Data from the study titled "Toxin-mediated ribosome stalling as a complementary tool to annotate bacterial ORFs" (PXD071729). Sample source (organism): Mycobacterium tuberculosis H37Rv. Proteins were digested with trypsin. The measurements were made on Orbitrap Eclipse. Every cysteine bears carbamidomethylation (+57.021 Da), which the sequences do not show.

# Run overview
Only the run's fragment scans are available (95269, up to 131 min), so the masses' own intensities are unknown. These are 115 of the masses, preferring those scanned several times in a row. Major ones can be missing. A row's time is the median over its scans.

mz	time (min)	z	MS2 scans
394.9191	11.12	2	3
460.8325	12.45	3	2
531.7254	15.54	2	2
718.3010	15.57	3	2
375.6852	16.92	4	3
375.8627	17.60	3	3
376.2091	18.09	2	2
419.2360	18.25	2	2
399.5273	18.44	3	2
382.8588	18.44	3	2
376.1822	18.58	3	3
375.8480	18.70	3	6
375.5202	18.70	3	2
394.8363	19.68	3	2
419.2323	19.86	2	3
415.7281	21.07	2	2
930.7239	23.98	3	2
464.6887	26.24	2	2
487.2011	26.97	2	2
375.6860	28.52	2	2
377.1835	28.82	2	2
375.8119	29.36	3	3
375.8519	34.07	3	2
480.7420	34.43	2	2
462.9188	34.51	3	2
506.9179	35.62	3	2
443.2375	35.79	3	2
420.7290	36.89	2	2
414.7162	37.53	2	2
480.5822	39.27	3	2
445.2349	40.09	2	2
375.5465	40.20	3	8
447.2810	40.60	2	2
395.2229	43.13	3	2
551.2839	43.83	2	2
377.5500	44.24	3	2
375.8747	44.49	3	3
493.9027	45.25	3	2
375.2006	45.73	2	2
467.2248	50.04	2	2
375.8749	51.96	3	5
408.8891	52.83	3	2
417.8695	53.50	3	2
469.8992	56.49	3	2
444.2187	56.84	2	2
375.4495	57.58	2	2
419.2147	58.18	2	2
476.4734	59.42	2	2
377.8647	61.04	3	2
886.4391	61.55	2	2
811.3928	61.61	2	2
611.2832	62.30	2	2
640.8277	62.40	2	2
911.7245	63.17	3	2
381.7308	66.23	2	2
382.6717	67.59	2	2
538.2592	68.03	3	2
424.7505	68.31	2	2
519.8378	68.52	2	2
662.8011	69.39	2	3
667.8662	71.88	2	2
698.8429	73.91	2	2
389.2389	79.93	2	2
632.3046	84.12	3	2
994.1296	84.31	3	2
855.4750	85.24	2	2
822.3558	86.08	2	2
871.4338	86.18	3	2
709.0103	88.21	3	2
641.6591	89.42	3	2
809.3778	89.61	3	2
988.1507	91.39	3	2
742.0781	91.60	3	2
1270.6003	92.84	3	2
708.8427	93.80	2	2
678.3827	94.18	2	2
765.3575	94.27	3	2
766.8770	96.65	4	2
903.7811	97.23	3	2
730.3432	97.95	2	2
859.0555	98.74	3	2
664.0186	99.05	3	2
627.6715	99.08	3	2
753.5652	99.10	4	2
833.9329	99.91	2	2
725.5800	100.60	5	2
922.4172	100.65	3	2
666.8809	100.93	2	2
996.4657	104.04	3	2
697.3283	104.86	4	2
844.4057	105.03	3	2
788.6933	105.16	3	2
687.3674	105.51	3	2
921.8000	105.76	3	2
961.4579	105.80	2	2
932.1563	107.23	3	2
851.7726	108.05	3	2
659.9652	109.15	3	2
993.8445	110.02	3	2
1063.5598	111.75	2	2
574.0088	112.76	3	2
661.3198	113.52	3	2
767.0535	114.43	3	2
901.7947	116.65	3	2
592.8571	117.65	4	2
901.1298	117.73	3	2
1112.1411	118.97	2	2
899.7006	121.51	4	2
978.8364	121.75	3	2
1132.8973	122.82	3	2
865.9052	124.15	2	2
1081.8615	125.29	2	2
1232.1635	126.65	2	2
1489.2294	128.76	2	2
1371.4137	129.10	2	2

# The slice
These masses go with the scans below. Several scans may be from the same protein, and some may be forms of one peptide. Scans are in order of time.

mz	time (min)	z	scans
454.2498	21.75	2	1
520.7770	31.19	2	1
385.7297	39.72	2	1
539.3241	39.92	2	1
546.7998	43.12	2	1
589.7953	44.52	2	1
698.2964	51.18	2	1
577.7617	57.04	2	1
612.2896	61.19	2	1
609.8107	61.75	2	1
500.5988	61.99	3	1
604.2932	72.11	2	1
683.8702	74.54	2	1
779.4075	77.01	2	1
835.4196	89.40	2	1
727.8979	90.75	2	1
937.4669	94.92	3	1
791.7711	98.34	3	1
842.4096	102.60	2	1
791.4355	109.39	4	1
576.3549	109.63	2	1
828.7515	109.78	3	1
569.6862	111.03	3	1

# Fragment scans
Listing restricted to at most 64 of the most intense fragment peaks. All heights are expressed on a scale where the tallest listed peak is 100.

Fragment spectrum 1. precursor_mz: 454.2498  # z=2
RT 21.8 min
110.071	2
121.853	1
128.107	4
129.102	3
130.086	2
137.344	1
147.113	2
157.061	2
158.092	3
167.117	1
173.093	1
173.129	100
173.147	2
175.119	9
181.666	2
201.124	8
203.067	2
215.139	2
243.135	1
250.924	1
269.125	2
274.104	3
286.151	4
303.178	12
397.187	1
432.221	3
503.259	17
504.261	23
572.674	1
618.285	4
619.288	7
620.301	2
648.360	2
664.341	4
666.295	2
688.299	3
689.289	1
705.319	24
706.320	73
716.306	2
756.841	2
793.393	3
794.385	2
Annotation: 147.113 y1 | 648.360 y6 | 432.221 b4 | 129.102 y1-H2O | 130.086 y1-NH3
Peptide matches:
#1 KMTATEVK [0.40]
Protein: Antitoxin (CAB90_03160, A0A2I7WAP2), if the peptide is right

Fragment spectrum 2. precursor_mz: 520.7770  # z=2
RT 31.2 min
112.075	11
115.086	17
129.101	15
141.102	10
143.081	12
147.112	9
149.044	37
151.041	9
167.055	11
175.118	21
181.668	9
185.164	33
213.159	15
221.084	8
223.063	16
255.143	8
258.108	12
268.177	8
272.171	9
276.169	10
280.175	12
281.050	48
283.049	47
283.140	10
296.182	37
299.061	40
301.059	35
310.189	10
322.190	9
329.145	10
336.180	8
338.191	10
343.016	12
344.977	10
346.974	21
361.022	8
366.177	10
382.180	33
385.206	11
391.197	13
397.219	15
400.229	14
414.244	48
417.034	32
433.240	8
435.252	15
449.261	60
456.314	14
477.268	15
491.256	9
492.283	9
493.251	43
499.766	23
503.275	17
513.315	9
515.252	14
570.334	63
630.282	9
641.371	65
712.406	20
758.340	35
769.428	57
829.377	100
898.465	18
Annotation: 175.118 y1 | 414.244 y4 | 513.315 y5 | 570.334 y6 | 641.371 y7 | 712.406 y8 | 769.428 y9 | 898.465 y10 | 143.081 b2 | 329.145 b4 | 397.219 y4-NH3 | 115.086 a2 | 258.108 internal AEG
Peptide matches:
#1 AAEGAAGVPAAR [0.99]
Protein: HNH nuclease domain-containing protein (Rv3074, I6XG38)
Likely also present: VLAGADDQPR, 2+, precursor 521.27. Ions: 213.159 b2 | 272.171 y2 | 400.229 y3 | 515.252 y4 | 630.282 y5 | 758.340 y7 | 829.377 y8

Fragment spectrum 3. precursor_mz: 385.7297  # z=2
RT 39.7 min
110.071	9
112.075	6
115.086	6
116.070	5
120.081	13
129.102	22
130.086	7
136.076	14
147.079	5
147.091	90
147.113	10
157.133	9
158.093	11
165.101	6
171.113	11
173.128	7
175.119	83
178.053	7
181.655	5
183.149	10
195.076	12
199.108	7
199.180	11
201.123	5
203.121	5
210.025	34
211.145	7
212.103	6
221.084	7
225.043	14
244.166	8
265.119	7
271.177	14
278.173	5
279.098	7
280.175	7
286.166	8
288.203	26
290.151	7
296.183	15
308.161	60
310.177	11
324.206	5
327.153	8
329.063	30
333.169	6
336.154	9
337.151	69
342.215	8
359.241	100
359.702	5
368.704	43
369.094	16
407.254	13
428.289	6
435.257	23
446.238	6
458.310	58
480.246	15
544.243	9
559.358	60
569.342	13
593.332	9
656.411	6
Annotation: 175.119 y1 | 288.203 y2 | 359.241 y3 | 458.310 y4 | 559.358 y5 | 656.411 y6 | 212.103 b2 | 158.093 y1-NH3 | 271.177 y2-NH3 | 342.215 y3-NH3 | 195.076 b2-NH3
Peptide matches:
#1 NPTVALR [0.99]
Protein: Adenylate cyclase (ATP pyrophosphate-lyase) (Adenylyl cyclase) (Rv1647, P94982)

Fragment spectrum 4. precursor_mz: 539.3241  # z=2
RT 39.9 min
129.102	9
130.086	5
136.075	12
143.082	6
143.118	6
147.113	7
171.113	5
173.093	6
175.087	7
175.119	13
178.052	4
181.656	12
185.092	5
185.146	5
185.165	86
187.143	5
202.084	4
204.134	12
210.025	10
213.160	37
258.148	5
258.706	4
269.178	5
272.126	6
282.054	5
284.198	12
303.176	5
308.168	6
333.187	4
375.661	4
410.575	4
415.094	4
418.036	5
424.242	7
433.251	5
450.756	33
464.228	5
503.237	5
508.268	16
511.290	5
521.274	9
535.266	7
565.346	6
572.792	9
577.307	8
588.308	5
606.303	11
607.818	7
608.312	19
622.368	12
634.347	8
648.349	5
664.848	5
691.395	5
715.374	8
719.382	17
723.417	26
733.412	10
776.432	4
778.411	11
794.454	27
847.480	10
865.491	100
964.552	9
Annotation: 147.113 y1 | 565.346 y5 | 622.368 y6 | 723.417 y7 | 794.454 y8 | 865.491 y9 | 433.251 y9++ | 964.552 y10 | 213.160 b2 | 284.198 b3 | 129.102 y1-H2O | 130.086 y1-NH3 | 303.176 y6-NH3++ | 847.480 y9-H2O | 424.242 y9-H2O++ | 185.165 a2 | 143.082 internal AA | 143.118 internal VA-CO | 171.113 internal VA | 173.093 internal AT
Peptide matches:
#1 LVAATGPHALK [0.99]
Protein: Antitoxin (CAB90_03160, A0A2I7WAP2)

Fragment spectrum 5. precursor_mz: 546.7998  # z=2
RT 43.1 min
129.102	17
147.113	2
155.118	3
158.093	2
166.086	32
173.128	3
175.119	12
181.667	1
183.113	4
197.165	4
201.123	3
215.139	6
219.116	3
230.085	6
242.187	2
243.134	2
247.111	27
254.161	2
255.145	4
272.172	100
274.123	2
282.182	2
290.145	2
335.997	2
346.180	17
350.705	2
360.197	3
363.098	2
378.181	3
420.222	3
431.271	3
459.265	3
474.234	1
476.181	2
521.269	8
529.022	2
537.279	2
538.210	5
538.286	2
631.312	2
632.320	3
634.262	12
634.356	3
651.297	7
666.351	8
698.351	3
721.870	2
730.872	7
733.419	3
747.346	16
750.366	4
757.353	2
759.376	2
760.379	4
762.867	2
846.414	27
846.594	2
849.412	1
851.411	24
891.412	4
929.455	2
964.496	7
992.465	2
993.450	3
Annotation: 147.113 y1 | 378.181 y3 | 538.210 y4 | 651.297 y5 | 750.366 y6 | 851.411 y7 | 964.496 y8 | 242.187 b2 | 129.102 y1-H2O | 201.123 y2-NH3 | 474.234 y8-NH3++ | 929.455 b8-NH3 | 538.286 p-NH3++
Peptide matches:
#1 KITVLCCAK [0.99]
Protein: Probable cytosol aminopeptidase (pepA, P9WHT3)
Likely also present: VM(+15.99)VICSDPR, 2+, precursor 546.76. Ions: 175.119 y1 | 247.111 b2 | 272.172 y2 | 346.180 b3 | 459.265 b4 | 634.262 y5 | 747.346 y6 | 846.414 y7 | 993.450 y8

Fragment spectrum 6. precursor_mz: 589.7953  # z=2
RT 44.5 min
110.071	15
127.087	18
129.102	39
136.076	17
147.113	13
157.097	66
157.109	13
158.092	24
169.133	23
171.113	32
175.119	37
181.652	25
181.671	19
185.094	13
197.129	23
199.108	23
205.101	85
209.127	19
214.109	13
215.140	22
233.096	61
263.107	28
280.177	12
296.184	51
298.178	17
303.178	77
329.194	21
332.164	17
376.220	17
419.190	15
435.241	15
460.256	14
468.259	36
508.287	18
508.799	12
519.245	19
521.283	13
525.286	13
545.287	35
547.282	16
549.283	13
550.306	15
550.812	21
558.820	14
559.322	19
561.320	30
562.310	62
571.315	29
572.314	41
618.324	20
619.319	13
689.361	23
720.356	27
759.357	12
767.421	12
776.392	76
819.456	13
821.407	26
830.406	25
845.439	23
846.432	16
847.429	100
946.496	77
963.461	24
Annotation: 175.119 y1 | 303.178 y2 | 618.324 y5 | 689.361 y6 | 776.392 y7 | 847.429 y8 | 946.496 y9 | 233.096 b2 | 332.164 b3 | 157.109 y1-H2O | 158.092 y1-NH3 | 759.357 y7-NH3 | 830.406 y8-NH3 | 205.101 a2
Peptide matches:
#1 TMVASAVTDQR [0.99]
Protein: HNH nuclease domain-containing protein (Rv3074, I6XG38)

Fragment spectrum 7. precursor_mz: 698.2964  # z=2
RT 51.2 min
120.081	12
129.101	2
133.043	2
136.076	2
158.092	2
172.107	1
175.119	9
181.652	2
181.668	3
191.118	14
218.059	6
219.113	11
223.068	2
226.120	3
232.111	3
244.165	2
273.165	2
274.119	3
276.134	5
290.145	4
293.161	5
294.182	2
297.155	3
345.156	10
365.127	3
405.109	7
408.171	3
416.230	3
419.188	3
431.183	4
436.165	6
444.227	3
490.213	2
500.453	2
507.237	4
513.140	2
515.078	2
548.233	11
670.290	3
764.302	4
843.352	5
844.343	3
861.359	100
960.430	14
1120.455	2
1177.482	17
Annotation: 175.119 y1 | 290.145 y2 | 419.188 y3 | 548.233 y4 | 764.302 y6 | 861.359 y7 | 431.183 y7++ | 960.430 y8 | 1120.455 y9 | 1177.482 y10 | 219.113 b2 | 276.134 b3 | 436.165 b4 | 158.092 y1-NH3 | 843.352 y7-H2O | 844.343 y7-NH3 | 191.118 a2 | 408.171 a4 | 218.059 internal GC | 365.127 internal FGC | 120.081 F immonium | 133.043 C(cam) immonium
Peptide matches:
#1 AFGCVPTDEEDR [0.99]
Protein: Mannose-1-phosphate guanylyltransferase (manB, L7N6A5)

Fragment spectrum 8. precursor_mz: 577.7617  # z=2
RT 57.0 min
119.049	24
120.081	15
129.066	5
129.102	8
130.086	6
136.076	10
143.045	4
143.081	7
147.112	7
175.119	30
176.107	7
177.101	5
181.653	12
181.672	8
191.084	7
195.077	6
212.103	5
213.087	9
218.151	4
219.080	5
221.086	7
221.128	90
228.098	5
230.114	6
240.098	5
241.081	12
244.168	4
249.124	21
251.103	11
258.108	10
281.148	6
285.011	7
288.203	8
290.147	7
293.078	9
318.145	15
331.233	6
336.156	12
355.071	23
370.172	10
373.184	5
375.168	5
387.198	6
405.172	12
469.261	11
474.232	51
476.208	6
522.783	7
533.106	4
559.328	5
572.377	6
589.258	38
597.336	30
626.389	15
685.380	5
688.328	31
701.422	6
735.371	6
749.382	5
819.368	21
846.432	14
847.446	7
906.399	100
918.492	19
Annotation: 175.119 y1 | 290.147 y2 | 387.198 y3 | 474.232 y4 | 589.258 y5 | 688.328 y6 | 819.368 y7 | 906.399 y8 | 249.124 b2 | 336.156 b3 | 370.172 y3-NH3 | 318.145 b3-H2O | 221.128 a2 | 191.084 internal SM-CO | 213.087 internal PD | 219.080 internal SM | 120.081 F immonium
Peptide matches:
#1 TFSMVDSPDR [0.99]
Protein: Probable oxidoreductase (Rv0077c, O53622)

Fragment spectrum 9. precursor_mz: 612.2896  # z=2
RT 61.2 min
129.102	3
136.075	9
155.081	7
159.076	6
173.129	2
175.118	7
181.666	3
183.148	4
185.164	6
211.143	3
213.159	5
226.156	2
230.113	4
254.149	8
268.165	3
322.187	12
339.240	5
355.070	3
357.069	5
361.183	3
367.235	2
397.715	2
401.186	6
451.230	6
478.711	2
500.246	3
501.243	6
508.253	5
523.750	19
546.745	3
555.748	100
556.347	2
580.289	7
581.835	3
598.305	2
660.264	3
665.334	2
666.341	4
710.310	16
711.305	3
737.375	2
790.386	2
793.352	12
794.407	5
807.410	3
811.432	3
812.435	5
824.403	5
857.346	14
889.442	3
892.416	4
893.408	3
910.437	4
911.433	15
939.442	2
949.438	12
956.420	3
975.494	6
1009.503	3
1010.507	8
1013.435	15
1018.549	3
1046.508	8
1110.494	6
Annotation: 175.118 y1 | 322.187 y2 | 451.230 y3 | 710.310 y6 | 857.346 y7 | 956.420 y8 | 478.711 y8++ | 1013.435 y9 | 1110.494 y10 | 555.748 y10++ | 211.143 b2 | 268.165 b3 | 367.235 b4 | 793.352 y7-CH4SO | 892.416 y8-CH4SO | 949.438 y9-CH4SO | 523.750 y10-CH4SO++ | 546.745 y10-H2O++ | 183.148 a2 | 339.240 a4 | 580.289 p-CH4SO++ | 155.081 internal PG | 254.149 internal PGV | 401.186 internal PGVM(+15.99)
Peptide matches:
#1 IPGVM(+15.99)GSDEFR [0.99]
Protein: Probable cytosol aminopeptidase (pepA, P9WHT3)

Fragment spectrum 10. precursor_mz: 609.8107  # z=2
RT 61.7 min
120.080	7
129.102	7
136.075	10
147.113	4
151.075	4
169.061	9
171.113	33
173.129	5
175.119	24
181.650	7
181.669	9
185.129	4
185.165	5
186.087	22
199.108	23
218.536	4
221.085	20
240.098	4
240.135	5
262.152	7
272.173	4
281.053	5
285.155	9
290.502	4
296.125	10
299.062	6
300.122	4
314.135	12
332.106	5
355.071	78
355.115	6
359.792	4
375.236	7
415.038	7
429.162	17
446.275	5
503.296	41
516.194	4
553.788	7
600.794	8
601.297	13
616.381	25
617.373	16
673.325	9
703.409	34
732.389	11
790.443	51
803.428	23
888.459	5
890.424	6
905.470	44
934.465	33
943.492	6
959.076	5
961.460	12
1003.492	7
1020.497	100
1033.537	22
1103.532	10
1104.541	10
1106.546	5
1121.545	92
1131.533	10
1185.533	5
Annotation: 175.119 y1 | 732.389 y6 | 803.428 y7 | 934.465 y8 | 1033.537 y9 | 186.087 b2 | 285.155 b3 | 169.061 b2-NH3 | 601.297 p-NH3++
Peptide matches:
#1 GQVMADTLVER [0.99]
Protein: HNH nuclease domain-containing protein (Rv3074, I6XG38)

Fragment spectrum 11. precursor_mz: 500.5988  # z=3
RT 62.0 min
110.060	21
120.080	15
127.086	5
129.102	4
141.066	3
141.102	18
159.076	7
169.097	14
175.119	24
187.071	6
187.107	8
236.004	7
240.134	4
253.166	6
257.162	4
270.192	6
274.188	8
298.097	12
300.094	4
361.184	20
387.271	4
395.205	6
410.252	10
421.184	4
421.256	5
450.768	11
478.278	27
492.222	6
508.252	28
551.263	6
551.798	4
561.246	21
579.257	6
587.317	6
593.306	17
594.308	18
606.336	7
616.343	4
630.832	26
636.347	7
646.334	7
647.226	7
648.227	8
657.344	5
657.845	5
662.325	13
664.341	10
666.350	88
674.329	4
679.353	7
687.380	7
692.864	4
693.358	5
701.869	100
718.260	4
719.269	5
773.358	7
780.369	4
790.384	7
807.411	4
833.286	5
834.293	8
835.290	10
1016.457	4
Annotation: 175.119 y1 | 274.188 y2 | 387.271 y3 | 450.768 y7++ | 551.798 y9++ | 587.317 y10++ | 630.832 y11++ | 666.350 y12++ | 701.869 y13++ | 169.097 b2 | 240.134 b3 | 257.162 y2-NH3 | 657.344 y12-H2O++ | 692.864 y13-H2O++ | 693.358 y13-NH3++ | 141.102 a2 | 141.066 internal AS-H2O | 159.076 internal AS | 657.845 y12-H2O++ isotope
Peptide matches:
#1 PAASASDRVEELVR [0.99]
Protein: Peptidase M20 domain-containing protein 2 (amiB1, L7N690)
Likely also present: CHSFDADADGFVR, 3+, precursor 499.55. Ions: 298.097 b2 | 421.256 y3 | 478.278 y4 | 593.306 y5 | 647.226 b5 | 664.341 y6 | 718.260 b6 | 833.286 b7

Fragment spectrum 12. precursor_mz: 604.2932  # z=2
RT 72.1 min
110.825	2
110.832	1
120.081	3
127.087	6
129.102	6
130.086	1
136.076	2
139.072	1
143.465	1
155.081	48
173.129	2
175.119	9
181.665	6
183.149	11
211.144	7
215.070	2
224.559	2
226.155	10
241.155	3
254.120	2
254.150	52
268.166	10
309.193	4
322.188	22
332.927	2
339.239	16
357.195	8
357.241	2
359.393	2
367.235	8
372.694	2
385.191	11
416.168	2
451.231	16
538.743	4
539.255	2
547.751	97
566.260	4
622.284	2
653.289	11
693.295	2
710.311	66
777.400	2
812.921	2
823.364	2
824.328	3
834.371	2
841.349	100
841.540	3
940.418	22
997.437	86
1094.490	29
Against scan 9, this peptide measures about 15.99 Da lighter. Recurring here: that scan's b2, b3, b4, y1, y2, y3 and y6. Shifted by that mass, divided by the ion's charge: that scan's y7 to 841.349, y8 to 940.418, y9 to 997.437, y10 to 1094.490, y10++ to 547.751.
Annotation: 175.119 y1 | 322.188 y2 | 451.231 y3 | 566.260 y4 | 653.289 y5 | 710.311 y6 | 841.349 y7 | 940.418 y8 | 997.437 y9 | 1094.490 y10 | 547.751 y10++ | 211.144 b2 | 268.166 b3 | 367.235 b4 | 824.328 y7-NH3 | 538.743 y10-H2O++ | 183.149 a2 | 339.239 a4 | 127.087 internal PG-CO | 155.081 internal PG | 254.150 internal PGV | 385.191 internal PGVM | 120.081 F immonium
Peptide matches:
#1 IPGVMGSDEFR [0.99]
Protein: Probable cytosol aminopeptidase (pepA, P9WHT3)

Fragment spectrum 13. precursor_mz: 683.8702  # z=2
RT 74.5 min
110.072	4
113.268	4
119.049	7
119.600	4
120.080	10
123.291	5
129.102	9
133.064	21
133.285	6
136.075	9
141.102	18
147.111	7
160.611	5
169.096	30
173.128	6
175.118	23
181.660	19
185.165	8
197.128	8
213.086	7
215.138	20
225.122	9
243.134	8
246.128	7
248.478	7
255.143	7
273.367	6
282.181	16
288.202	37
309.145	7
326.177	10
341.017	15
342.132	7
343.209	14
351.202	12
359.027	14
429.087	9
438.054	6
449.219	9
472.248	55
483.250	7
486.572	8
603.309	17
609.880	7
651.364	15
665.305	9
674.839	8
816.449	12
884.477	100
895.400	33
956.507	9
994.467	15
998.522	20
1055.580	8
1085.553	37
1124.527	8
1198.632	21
Annotation: 175.118 y1 | 288.202 y2 | 603.309 y5 | 884.477 y8 | 998.522 y9 | 1085.553 y10 | 1198.632 y11 | 169.096 b2 | 282.181 b3 | 483.250 b5 | 351.202 b4-H2O | 141.102 a2
Peptide matches:
#1 PALSNPAIAEDLR [0.99]
Protein: Probable oxidoreductase (Rv0077c, O53622)

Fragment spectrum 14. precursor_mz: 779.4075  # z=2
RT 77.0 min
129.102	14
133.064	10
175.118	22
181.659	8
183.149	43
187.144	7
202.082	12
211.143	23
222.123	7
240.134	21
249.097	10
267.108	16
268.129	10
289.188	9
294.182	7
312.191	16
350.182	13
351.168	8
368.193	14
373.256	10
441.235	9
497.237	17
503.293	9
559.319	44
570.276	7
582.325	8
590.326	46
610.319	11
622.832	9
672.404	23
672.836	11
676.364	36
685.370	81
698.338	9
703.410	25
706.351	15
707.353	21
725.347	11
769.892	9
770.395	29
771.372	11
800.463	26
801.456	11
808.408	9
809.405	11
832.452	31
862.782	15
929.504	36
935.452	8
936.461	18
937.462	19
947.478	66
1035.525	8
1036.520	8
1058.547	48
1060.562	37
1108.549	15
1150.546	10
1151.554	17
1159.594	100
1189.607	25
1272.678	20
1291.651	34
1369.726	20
Annotation: 175.118 y1 | 373.256 y3 | 559.319 y5 | 672.404 y6 | 800.463 y7 | 929.504 y8 | 1058.547 y9 | 1159.594 y10 | 1272.678 y11 | 1369.726 y12 | 685.370 y12++ | 676.364 y12-H2O++ | 268.129 b3-H2O | 294.182 internal TPL-H2O | 312.191 internal TPL | 441.235 internal PLTE | 570.276 internal PLTEE | 698.338 internal PLTEEQ
Peptide matches:
#1 STPLTEEQIGEVVR [0.99]
Protein: Conserved protein (Rv3046c, I6YF16)

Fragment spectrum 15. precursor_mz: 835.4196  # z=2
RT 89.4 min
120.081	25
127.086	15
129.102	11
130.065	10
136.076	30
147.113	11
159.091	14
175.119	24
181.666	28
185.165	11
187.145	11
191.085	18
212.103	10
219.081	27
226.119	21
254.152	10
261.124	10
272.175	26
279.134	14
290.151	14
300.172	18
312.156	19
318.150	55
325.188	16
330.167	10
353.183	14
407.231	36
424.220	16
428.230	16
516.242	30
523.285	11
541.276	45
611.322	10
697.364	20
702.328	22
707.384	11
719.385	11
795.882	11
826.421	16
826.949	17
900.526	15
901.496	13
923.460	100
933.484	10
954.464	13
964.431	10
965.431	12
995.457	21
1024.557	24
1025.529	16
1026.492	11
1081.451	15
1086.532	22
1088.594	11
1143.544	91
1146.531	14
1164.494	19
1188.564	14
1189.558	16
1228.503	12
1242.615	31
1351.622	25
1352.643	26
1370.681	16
Annotation: 175.119 y1 | 290.151 y2 | 541.276 y5 | 697.364 y7 | 826.421 y8 | 923.460 y9 | 1086.532 y10 | 1143.544 y11 | 1242.615 y12 | 1370.681 y13 | 300.172 b2 | 428.230 b3 | 272.175 a2 | 254.152 internal GVP | 136.076 Y immonium | 159.091 W immonium
Peptide matches:
#1 WLQVGYPEGVPGPDR [0.99]
Protein: Conserved protein (Rv3046c, I6YF16)
Likely also present: M(+15.99)AVYYADVEGFPYK, 2+, precursor 834.89. Ions: 147.113 y1 | 219.081 b2 | 318.150 b3 | 407.231 y3 | 611.322 y5 | 954.464 y8 | 1188.564 y10 | 1351.622 y11

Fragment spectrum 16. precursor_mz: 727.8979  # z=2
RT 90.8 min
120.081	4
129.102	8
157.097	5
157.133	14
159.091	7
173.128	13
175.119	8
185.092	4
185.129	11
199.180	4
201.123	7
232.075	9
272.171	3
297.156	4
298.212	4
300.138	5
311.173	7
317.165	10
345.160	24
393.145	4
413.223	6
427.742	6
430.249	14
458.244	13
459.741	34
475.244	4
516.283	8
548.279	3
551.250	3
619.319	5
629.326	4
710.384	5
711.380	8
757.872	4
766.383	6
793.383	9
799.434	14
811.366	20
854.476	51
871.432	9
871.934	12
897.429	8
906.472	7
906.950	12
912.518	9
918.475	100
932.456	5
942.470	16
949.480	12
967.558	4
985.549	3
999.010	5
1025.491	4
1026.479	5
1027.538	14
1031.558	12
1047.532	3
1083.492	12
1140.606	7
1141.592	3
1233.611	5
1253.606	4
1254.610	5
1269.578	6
Annotation: 175.119 y1 | 272.171 y2 | 629.326 y5 | 799.434 y7 | 912.518 y8 | 1027.538 y9 | 1140.606 y10 | 711.380 y6-NH3 | 297.156 b3-H2O | 710.384 b7-NH3
Peptide matches:
#1 VSQLDIAVDEIPR [0.90]
Protein: Exonuclease (Rv3259, O53352)
Likely also present: SPWGEMFASTGQR, 2+, precursor 727.33. Ions: 185.092 b2 | 548.279 y5 | 619.319 y6 | 766.383 y7 | 897.429 y8 | 1083.492 y10

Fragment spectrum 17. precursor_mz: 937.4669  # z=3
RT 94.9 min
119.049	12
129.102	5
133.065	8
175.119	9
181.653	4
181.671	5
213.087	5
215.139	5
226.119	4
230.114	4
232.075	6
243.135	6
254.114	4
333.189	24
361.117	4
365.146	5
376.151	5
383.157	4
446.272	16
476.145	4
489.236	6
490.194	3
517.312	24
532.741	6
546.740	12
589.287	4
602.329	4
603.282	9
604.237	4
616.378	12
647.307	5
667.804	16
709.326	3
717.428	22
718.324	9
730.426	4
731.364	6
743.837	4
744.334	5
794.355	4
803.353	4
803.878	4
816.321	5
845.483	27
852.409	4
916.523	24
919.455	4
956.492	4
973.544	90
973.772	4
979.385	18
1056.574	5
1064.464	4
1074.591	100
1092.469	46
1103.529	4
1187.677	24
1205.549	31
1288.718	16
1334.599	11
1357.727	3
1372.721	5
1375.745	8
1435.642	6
Annotation: 175.119 y1 | 333.189 y3 | 446.272 y4 | 517.312 y5 | 616.378 y6 | 717.428 y7 | 845.483 y8 | 916.523 y9 | 973.544 y10 | 1074.591 y11 | 1187.677 y12 | 1288.718 y13 | 1375.745 y14 | 232.075 b2 | 361.117 b3 | 476.145 b4 | 604.237 b5 | 816.321 b7 | 979.385 b8 | 490.194 b8++ | 1092.469 b9 | 546.740 b9++ | 1205.549 b10 | 603.282 b10++ | 1334.599 b11 | 667.804 b11++ | 1435.642 b12 | 718.324 b12++ | 1056.574 y11-H2O | 709.326 b12-H2O++ | 803.353 b14-H2O++ | 213.087 internal PD | 215.139 internal TL | 230.114 internal QT | 243.135 internal IE | 376.151 internal PDY | 489.236 internal PDYL | 731.364 internal PDYLIE
Peptide matches:
#1 ACEDKPDYLIETSTLTGAQTVALGTR [0.99]
Protein: Probable cytosol aminopeptidase (pepA, P9WHT3)

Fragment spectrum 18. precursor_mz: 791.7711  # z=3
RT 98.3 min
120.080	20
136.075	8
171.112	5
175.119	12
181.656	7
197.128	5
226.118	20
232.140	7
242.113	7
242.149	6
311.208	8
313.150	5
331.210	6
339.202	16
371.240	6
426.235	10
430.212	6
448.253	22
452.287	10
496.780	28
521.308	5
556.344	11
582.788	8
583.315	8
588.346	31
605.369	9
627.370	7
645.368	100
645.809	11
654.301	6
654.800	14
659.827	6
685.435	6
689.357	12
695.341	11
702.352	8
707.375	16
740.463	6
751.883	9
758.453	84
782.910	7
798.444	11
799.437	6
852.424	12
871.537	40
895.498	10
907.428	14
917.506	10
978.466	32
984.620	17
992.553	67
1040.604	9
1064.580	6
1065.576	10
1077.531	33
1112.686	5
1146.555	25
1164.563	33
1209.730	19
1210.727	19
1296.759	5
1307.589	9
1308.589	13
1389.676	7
Annotation: 175.119 y1 | 232.140 y2 | 331.210 y3 | 588.346 y6 | 645.368 y7 | 758.453 y8 | 871.537 y9 | 984.620 y10 | 1112.686 y12 | 1209.730 y13 | 605.369 y13++ | 1296.759 y14 | 907.428 b9 | 978.466 b10 | 1077.531 b11 | 1164.563 b12 | 582.788 b12++ | 659.827 b14++ | 1389.676 b15 | 695.341 b15++ | 751.883 b16++ | 1146.555 b12-H2O | 171.112 internal AV | 226.118 internal PGA | 242.113 internal SPG | 242.149 internal QL | 313.150 internal SPGA | 339.202 internal PGAL | 452.287 internal PGALL | 1210.727 y13 isotope
Peptide matches:
#1 GEQLVHDGAAVSPGALLIGGTVVGR [0.99]
Protein: Mannose-1-phosphate guanylyltransferase (manB, L7N6A5)
Likely also present: LHLVDEPLFPDNEYTANIDR, 3+, precursor 791.06. Ions: 689.357 y6 | 707.375 b6 | 852.424 y7 | 917.506 b8 | 1064.580 b9 | 1307.589 y11

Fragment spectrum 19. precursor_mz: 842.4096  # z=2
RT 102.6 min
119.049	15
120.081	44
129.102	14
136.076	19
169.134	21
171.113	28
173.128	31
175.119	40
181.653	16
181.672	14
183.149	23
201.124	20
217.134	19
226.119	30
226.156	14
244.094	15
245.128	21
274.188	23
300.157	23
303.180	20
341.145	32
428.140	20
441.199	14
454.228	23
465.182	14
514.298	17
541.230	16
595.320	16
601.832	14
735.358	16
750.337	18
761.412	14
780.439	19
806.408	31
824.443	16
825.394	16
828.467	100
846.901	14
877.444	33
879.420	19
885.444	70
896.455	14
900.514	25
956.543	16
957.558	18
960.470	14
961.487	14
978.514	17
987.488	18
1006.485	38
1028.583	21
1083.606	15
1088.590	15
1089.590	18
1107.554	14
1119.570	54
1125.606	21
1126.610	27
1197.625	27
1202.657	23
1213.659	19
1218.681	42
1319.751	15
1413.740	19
Annotation: 175.119 y1 | 514.298 y4 | 806.408 y6 | 877.444 y7 | 1006.485 y8 | 1119.570 y9 | 465.182 b4 | 120.081 F immonium | 136.076 Y immonium
Peptide matches:
#1 FDMAVLEAYEPIER isolated at M+1 [0.99]
Protein: Exonuclease (Rv3259, O53352)

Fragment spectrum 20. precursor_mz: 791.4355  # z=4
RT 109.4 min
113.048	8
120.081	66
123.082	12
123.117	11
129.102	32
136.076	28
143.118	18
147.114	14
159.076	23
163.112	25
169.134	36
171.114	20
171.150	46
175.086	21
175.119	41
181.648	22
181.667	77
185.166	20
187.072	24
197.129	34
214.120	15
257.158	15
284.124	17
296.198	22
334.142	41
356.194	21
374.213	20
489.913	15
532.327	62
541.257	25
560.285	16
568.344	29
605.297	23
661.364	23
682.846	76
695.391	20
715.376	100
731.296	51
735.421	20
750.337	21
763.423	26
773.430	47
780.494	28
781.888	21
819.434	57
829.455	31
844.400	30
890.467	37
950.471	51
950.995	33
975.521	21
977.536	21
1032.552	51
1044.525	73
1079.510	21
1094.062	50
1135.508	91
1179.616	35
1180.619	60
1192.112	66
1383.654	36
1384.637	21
Annotation: 175.119 y1 | 532.327 y4 | 661.364 y5 | 819.434 y7 | 890.467 y8 | 735.421 y14++ | 950.471 y18++ | 1044.525 y20++ | 1094.062 y21++ | 1192.112 y23++ | 214.120 b3 | 356.194 b5 | 568.344 b7 | 780.494 b9 | 715.376 y6-NH3 | 129.102 a2 | 296.198 internal VPV | 120.081 F immonium
Peptide matches:
#1 GVGAAVLIVPVVSTGEEDRPGAVVASAEPFLR [0.90]
Protein: Probable cytosol aminopeptidase (pepA, P9WHT3)

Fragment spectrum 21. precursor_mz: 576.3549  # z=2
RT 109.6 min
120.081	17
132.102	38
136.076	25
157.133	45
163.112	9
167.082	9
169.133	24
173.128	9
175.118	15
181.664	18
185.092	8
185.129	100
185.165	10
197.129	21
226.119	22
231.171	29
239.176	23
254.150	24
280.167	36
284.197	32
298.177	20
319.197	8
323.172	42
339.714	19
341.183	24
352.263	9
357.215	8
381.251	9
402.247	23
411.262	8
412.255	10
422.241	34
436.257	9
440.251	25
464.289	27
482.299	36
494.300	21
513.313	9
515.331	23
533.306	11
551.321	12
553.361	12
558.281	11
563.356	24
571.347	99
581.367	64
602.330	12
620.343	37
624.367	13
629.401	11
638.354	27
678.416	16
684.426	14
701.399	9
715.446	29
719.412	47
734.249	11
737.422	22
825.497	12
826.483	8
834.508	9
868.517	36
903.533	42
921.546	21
Annotation: 132.102 y1 | 231.171 y2 | 571.347 y6 | 684.426 y7 | 868.517 y9 | 185.129 b2 | 284.197 b3 | 381.251 b4 | 581.367 b6 | 678.416 b7 | 834.508 b9 | 921.546 b10 | 357.215 y4-H2O | 563.356 b6-H2O | 903.533 b10-H2O | 157.133 a2 | 254.150 internal PVG | 280.167 internal PSL-H2O | 298.177 internal PSL | 341.183 internal PVGS | 440.251 internal PVGSV | 494.300 internal PSLPV | 551.321 internal PSLPVG
Peptide matches:
#1 LAVPSLPVGSVL [0.99]
Protein: Probable cytosol aminopeptidase (pepA, P9WHT3)

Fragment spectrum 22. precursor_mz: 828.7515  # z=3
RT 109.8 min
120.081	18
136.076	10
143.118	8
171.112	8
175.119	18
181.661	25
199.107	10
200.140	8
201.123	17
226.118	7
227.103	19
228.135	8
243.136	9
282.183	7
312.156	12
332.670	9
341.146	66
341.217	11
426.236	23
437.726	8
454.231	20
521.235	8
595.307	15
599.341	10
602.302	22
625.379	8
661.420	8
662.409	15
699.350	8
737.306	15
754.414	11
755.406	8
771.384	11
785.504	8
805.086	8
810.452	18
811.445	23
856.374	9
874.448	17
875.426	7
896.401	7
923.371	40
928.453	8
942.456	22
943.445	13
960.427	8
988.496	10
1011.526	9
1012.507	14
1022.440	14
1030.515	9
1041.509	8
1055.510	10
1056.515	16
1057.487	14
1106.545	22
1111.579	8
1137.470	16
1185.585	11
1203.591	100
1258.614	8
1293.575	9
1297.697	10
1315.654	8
Annotation: 175.119 y1 | 521.235 y5 | 737.306 y7 | 923.371 y9 | 1022.440 y10 | 1137.470 y11 | 1293.575 y13 | 171.112 b2 | 228.135 b3 | 341.217 b4 | 143.118 a2 | 200.140 a3
Peptide matches:
#1 VAGILAAAGWPLAGVDVGESESGSDR [0.90]
Protein: Conserved protein (Rv3046c, I6YF16)

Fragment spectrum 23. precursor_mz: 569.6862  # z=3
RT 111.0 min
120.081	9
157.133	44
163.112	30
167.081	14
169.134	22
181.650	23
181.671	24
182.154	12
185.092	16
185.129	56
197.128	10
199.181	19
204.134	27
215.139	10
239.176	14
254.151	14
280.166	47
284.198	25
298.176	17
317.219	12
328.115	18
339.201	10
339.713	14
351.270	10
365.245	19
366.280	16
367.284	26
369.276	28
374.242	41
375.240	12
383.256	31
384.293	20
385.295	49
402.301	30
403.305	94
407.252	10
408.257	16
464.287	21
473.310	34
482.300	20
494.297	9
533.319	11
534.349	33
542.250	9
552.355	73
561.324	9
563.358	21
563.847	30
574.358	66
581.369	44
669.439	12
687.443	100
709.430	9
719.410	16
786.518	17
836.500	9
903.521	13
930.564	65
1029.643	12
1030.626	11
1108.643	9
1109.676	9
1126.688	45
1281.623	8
Compared with scan 21, the neutral mass is about 555.34 Da heavier. The peaks in common include that scan's b2, b3 and b6. Moved by the same mass: scan 21's y1 to 687.443 (y7 here), y2 to 786.518 (y8 here), y6 to 1126.688 (y12 here).
Annotation: 204.134 y2 | 317.219 y3 | 374.242 y4 | 473.310 y5 | 574.358 y6 | 687.443 y7 | 786.518 y8 | 930.564 y10 | 1029.643 y11 | 1126.688 y12 | 563.847 y12++ | 185.129 b2 | 284.198 b3 | 581.369 b6 | 563.358 b6-H2O | 157.133 a2 | 167.081 internal PS-H2O | 169.134 internal VP-CO | 185.092 internal PS | 197.128 internal VP | 215.139 internal LT | 254.151 internal PVG | 280.166 internal PSL-H2O | 298.176 internal PSL | 494.297 internal PSLPV
Peptide matches:
#1 LAVPSLPVGSVLTVGLGK [0.99]
Protein: Probable cytosol aminopeptidase (pepA, P9WHT3)

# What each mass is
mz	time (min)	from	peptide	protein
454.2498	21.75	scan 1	KMTATEVK (only a guess)	Antitoxin (A0A2I7WAP2), if the peptide is right
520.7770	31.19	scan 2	AAEGAAGVPAAR	HNH nuclease domain-containing protein (I6XG38)
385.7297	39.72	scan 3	NPTVALR	Adenylate cyclase (ATP pyrophosphate-lyase) (Adenylyl cyclase) (P94982)
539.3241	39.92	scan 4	LVAATGPHALK	Antitoxin (A0A2I7WAP2)
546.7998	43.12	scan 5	KITVLCCAK	pepA
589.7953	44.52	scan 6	TMVASAVTDQR	HNH nuclease domain-containing protein (I6XG38)
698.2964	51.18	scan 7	AFGCVPTDEEDR	manB
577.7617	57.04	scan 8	TFSMVDSPDR	Probable oxidoreductase (O53622)
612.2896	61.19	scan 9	IPGVM(+15.99)GSDEFR	pepA
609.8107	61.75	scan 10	GQVMADTLVER	HNH nuclease domain-containing protein (I6XG38)
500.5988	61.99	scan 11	PAASASDRVEELVR	amiB1
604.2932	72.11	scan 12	IPGVMGSDEFR	pepA
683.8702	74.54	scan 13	PALSNPAIAEDLR	Probable oxidoreductase (O53622)
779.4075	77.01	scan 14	STPLTEEQIGEVVR	Conserved protein (I6YF16)
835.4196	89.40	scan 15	WLQVGYPEGVPGPDR	Conserved protein (I6YF16)
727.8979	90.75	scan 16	VSQLDIAVDEIPR	Exonuclease (O53352)
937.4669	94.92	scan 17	ACEDKPDYLIETSTLTGAQTVALGTR	pepA
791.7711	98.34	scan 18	GEQLVHDGAAVSPGALLIGGTVVGR	manB
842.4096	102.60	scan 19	FDMAVLEAYEPIER isolated at M+1	Exonuclease (O53352)
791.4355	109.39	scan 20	GVGAAVLIVPVVSTGEEDRPGAVVASAEPFLR	pepA
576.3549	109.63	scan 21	LAVPSLPVGSVL	pepA
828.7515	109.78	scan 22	VAGILAAAGWPLAGVDVGESESGSDR	Conserved protein (I6YF16)
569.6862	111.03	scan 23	LAVPSLPVGSVLTVGLGK	pepA

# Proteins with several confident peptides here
- Scans 2, 6 and 10: 3 peptides of HNH nuclease domain-containing protein (Rv3074, I6XG38). These scans cover residues 48-59, 218-228 and 274-284 of its 424 residues.
- Scans 5, 9, 12, 17, 20, 21 and 23: 6 peptides of Probable cytosol aminopeptidase (pepA, P9WHT3). These scans cover residues 22-53, 79-96, 167-175 and 375-411 of its 515 residues.
- Scans 7 and 18: 2 peptides of Mannose-1-phosphate guanylyltransferase (manB, L7N6A5). These scans cover residues 145-156 and 251-275 of its 359 residues.
- Scans 8 and 13: 2 peptides of Probable oxidoreductase (Rv0077c, O53622). These scans cover residues 182-194 and 255-264 of its 276 residues.
- Scans 14, 15 and 22: 3 peptides of Conserved protein (Rv3046c, I6YF16). These scans cover residues 17-31, 40-53 and 93-118 of its 124 residues.
- Scans 16 and 19: 2 peptides of Exonuclease (Rv3259, O53352). These scans cover residues 20-33 and 39-51 of its 139 residues.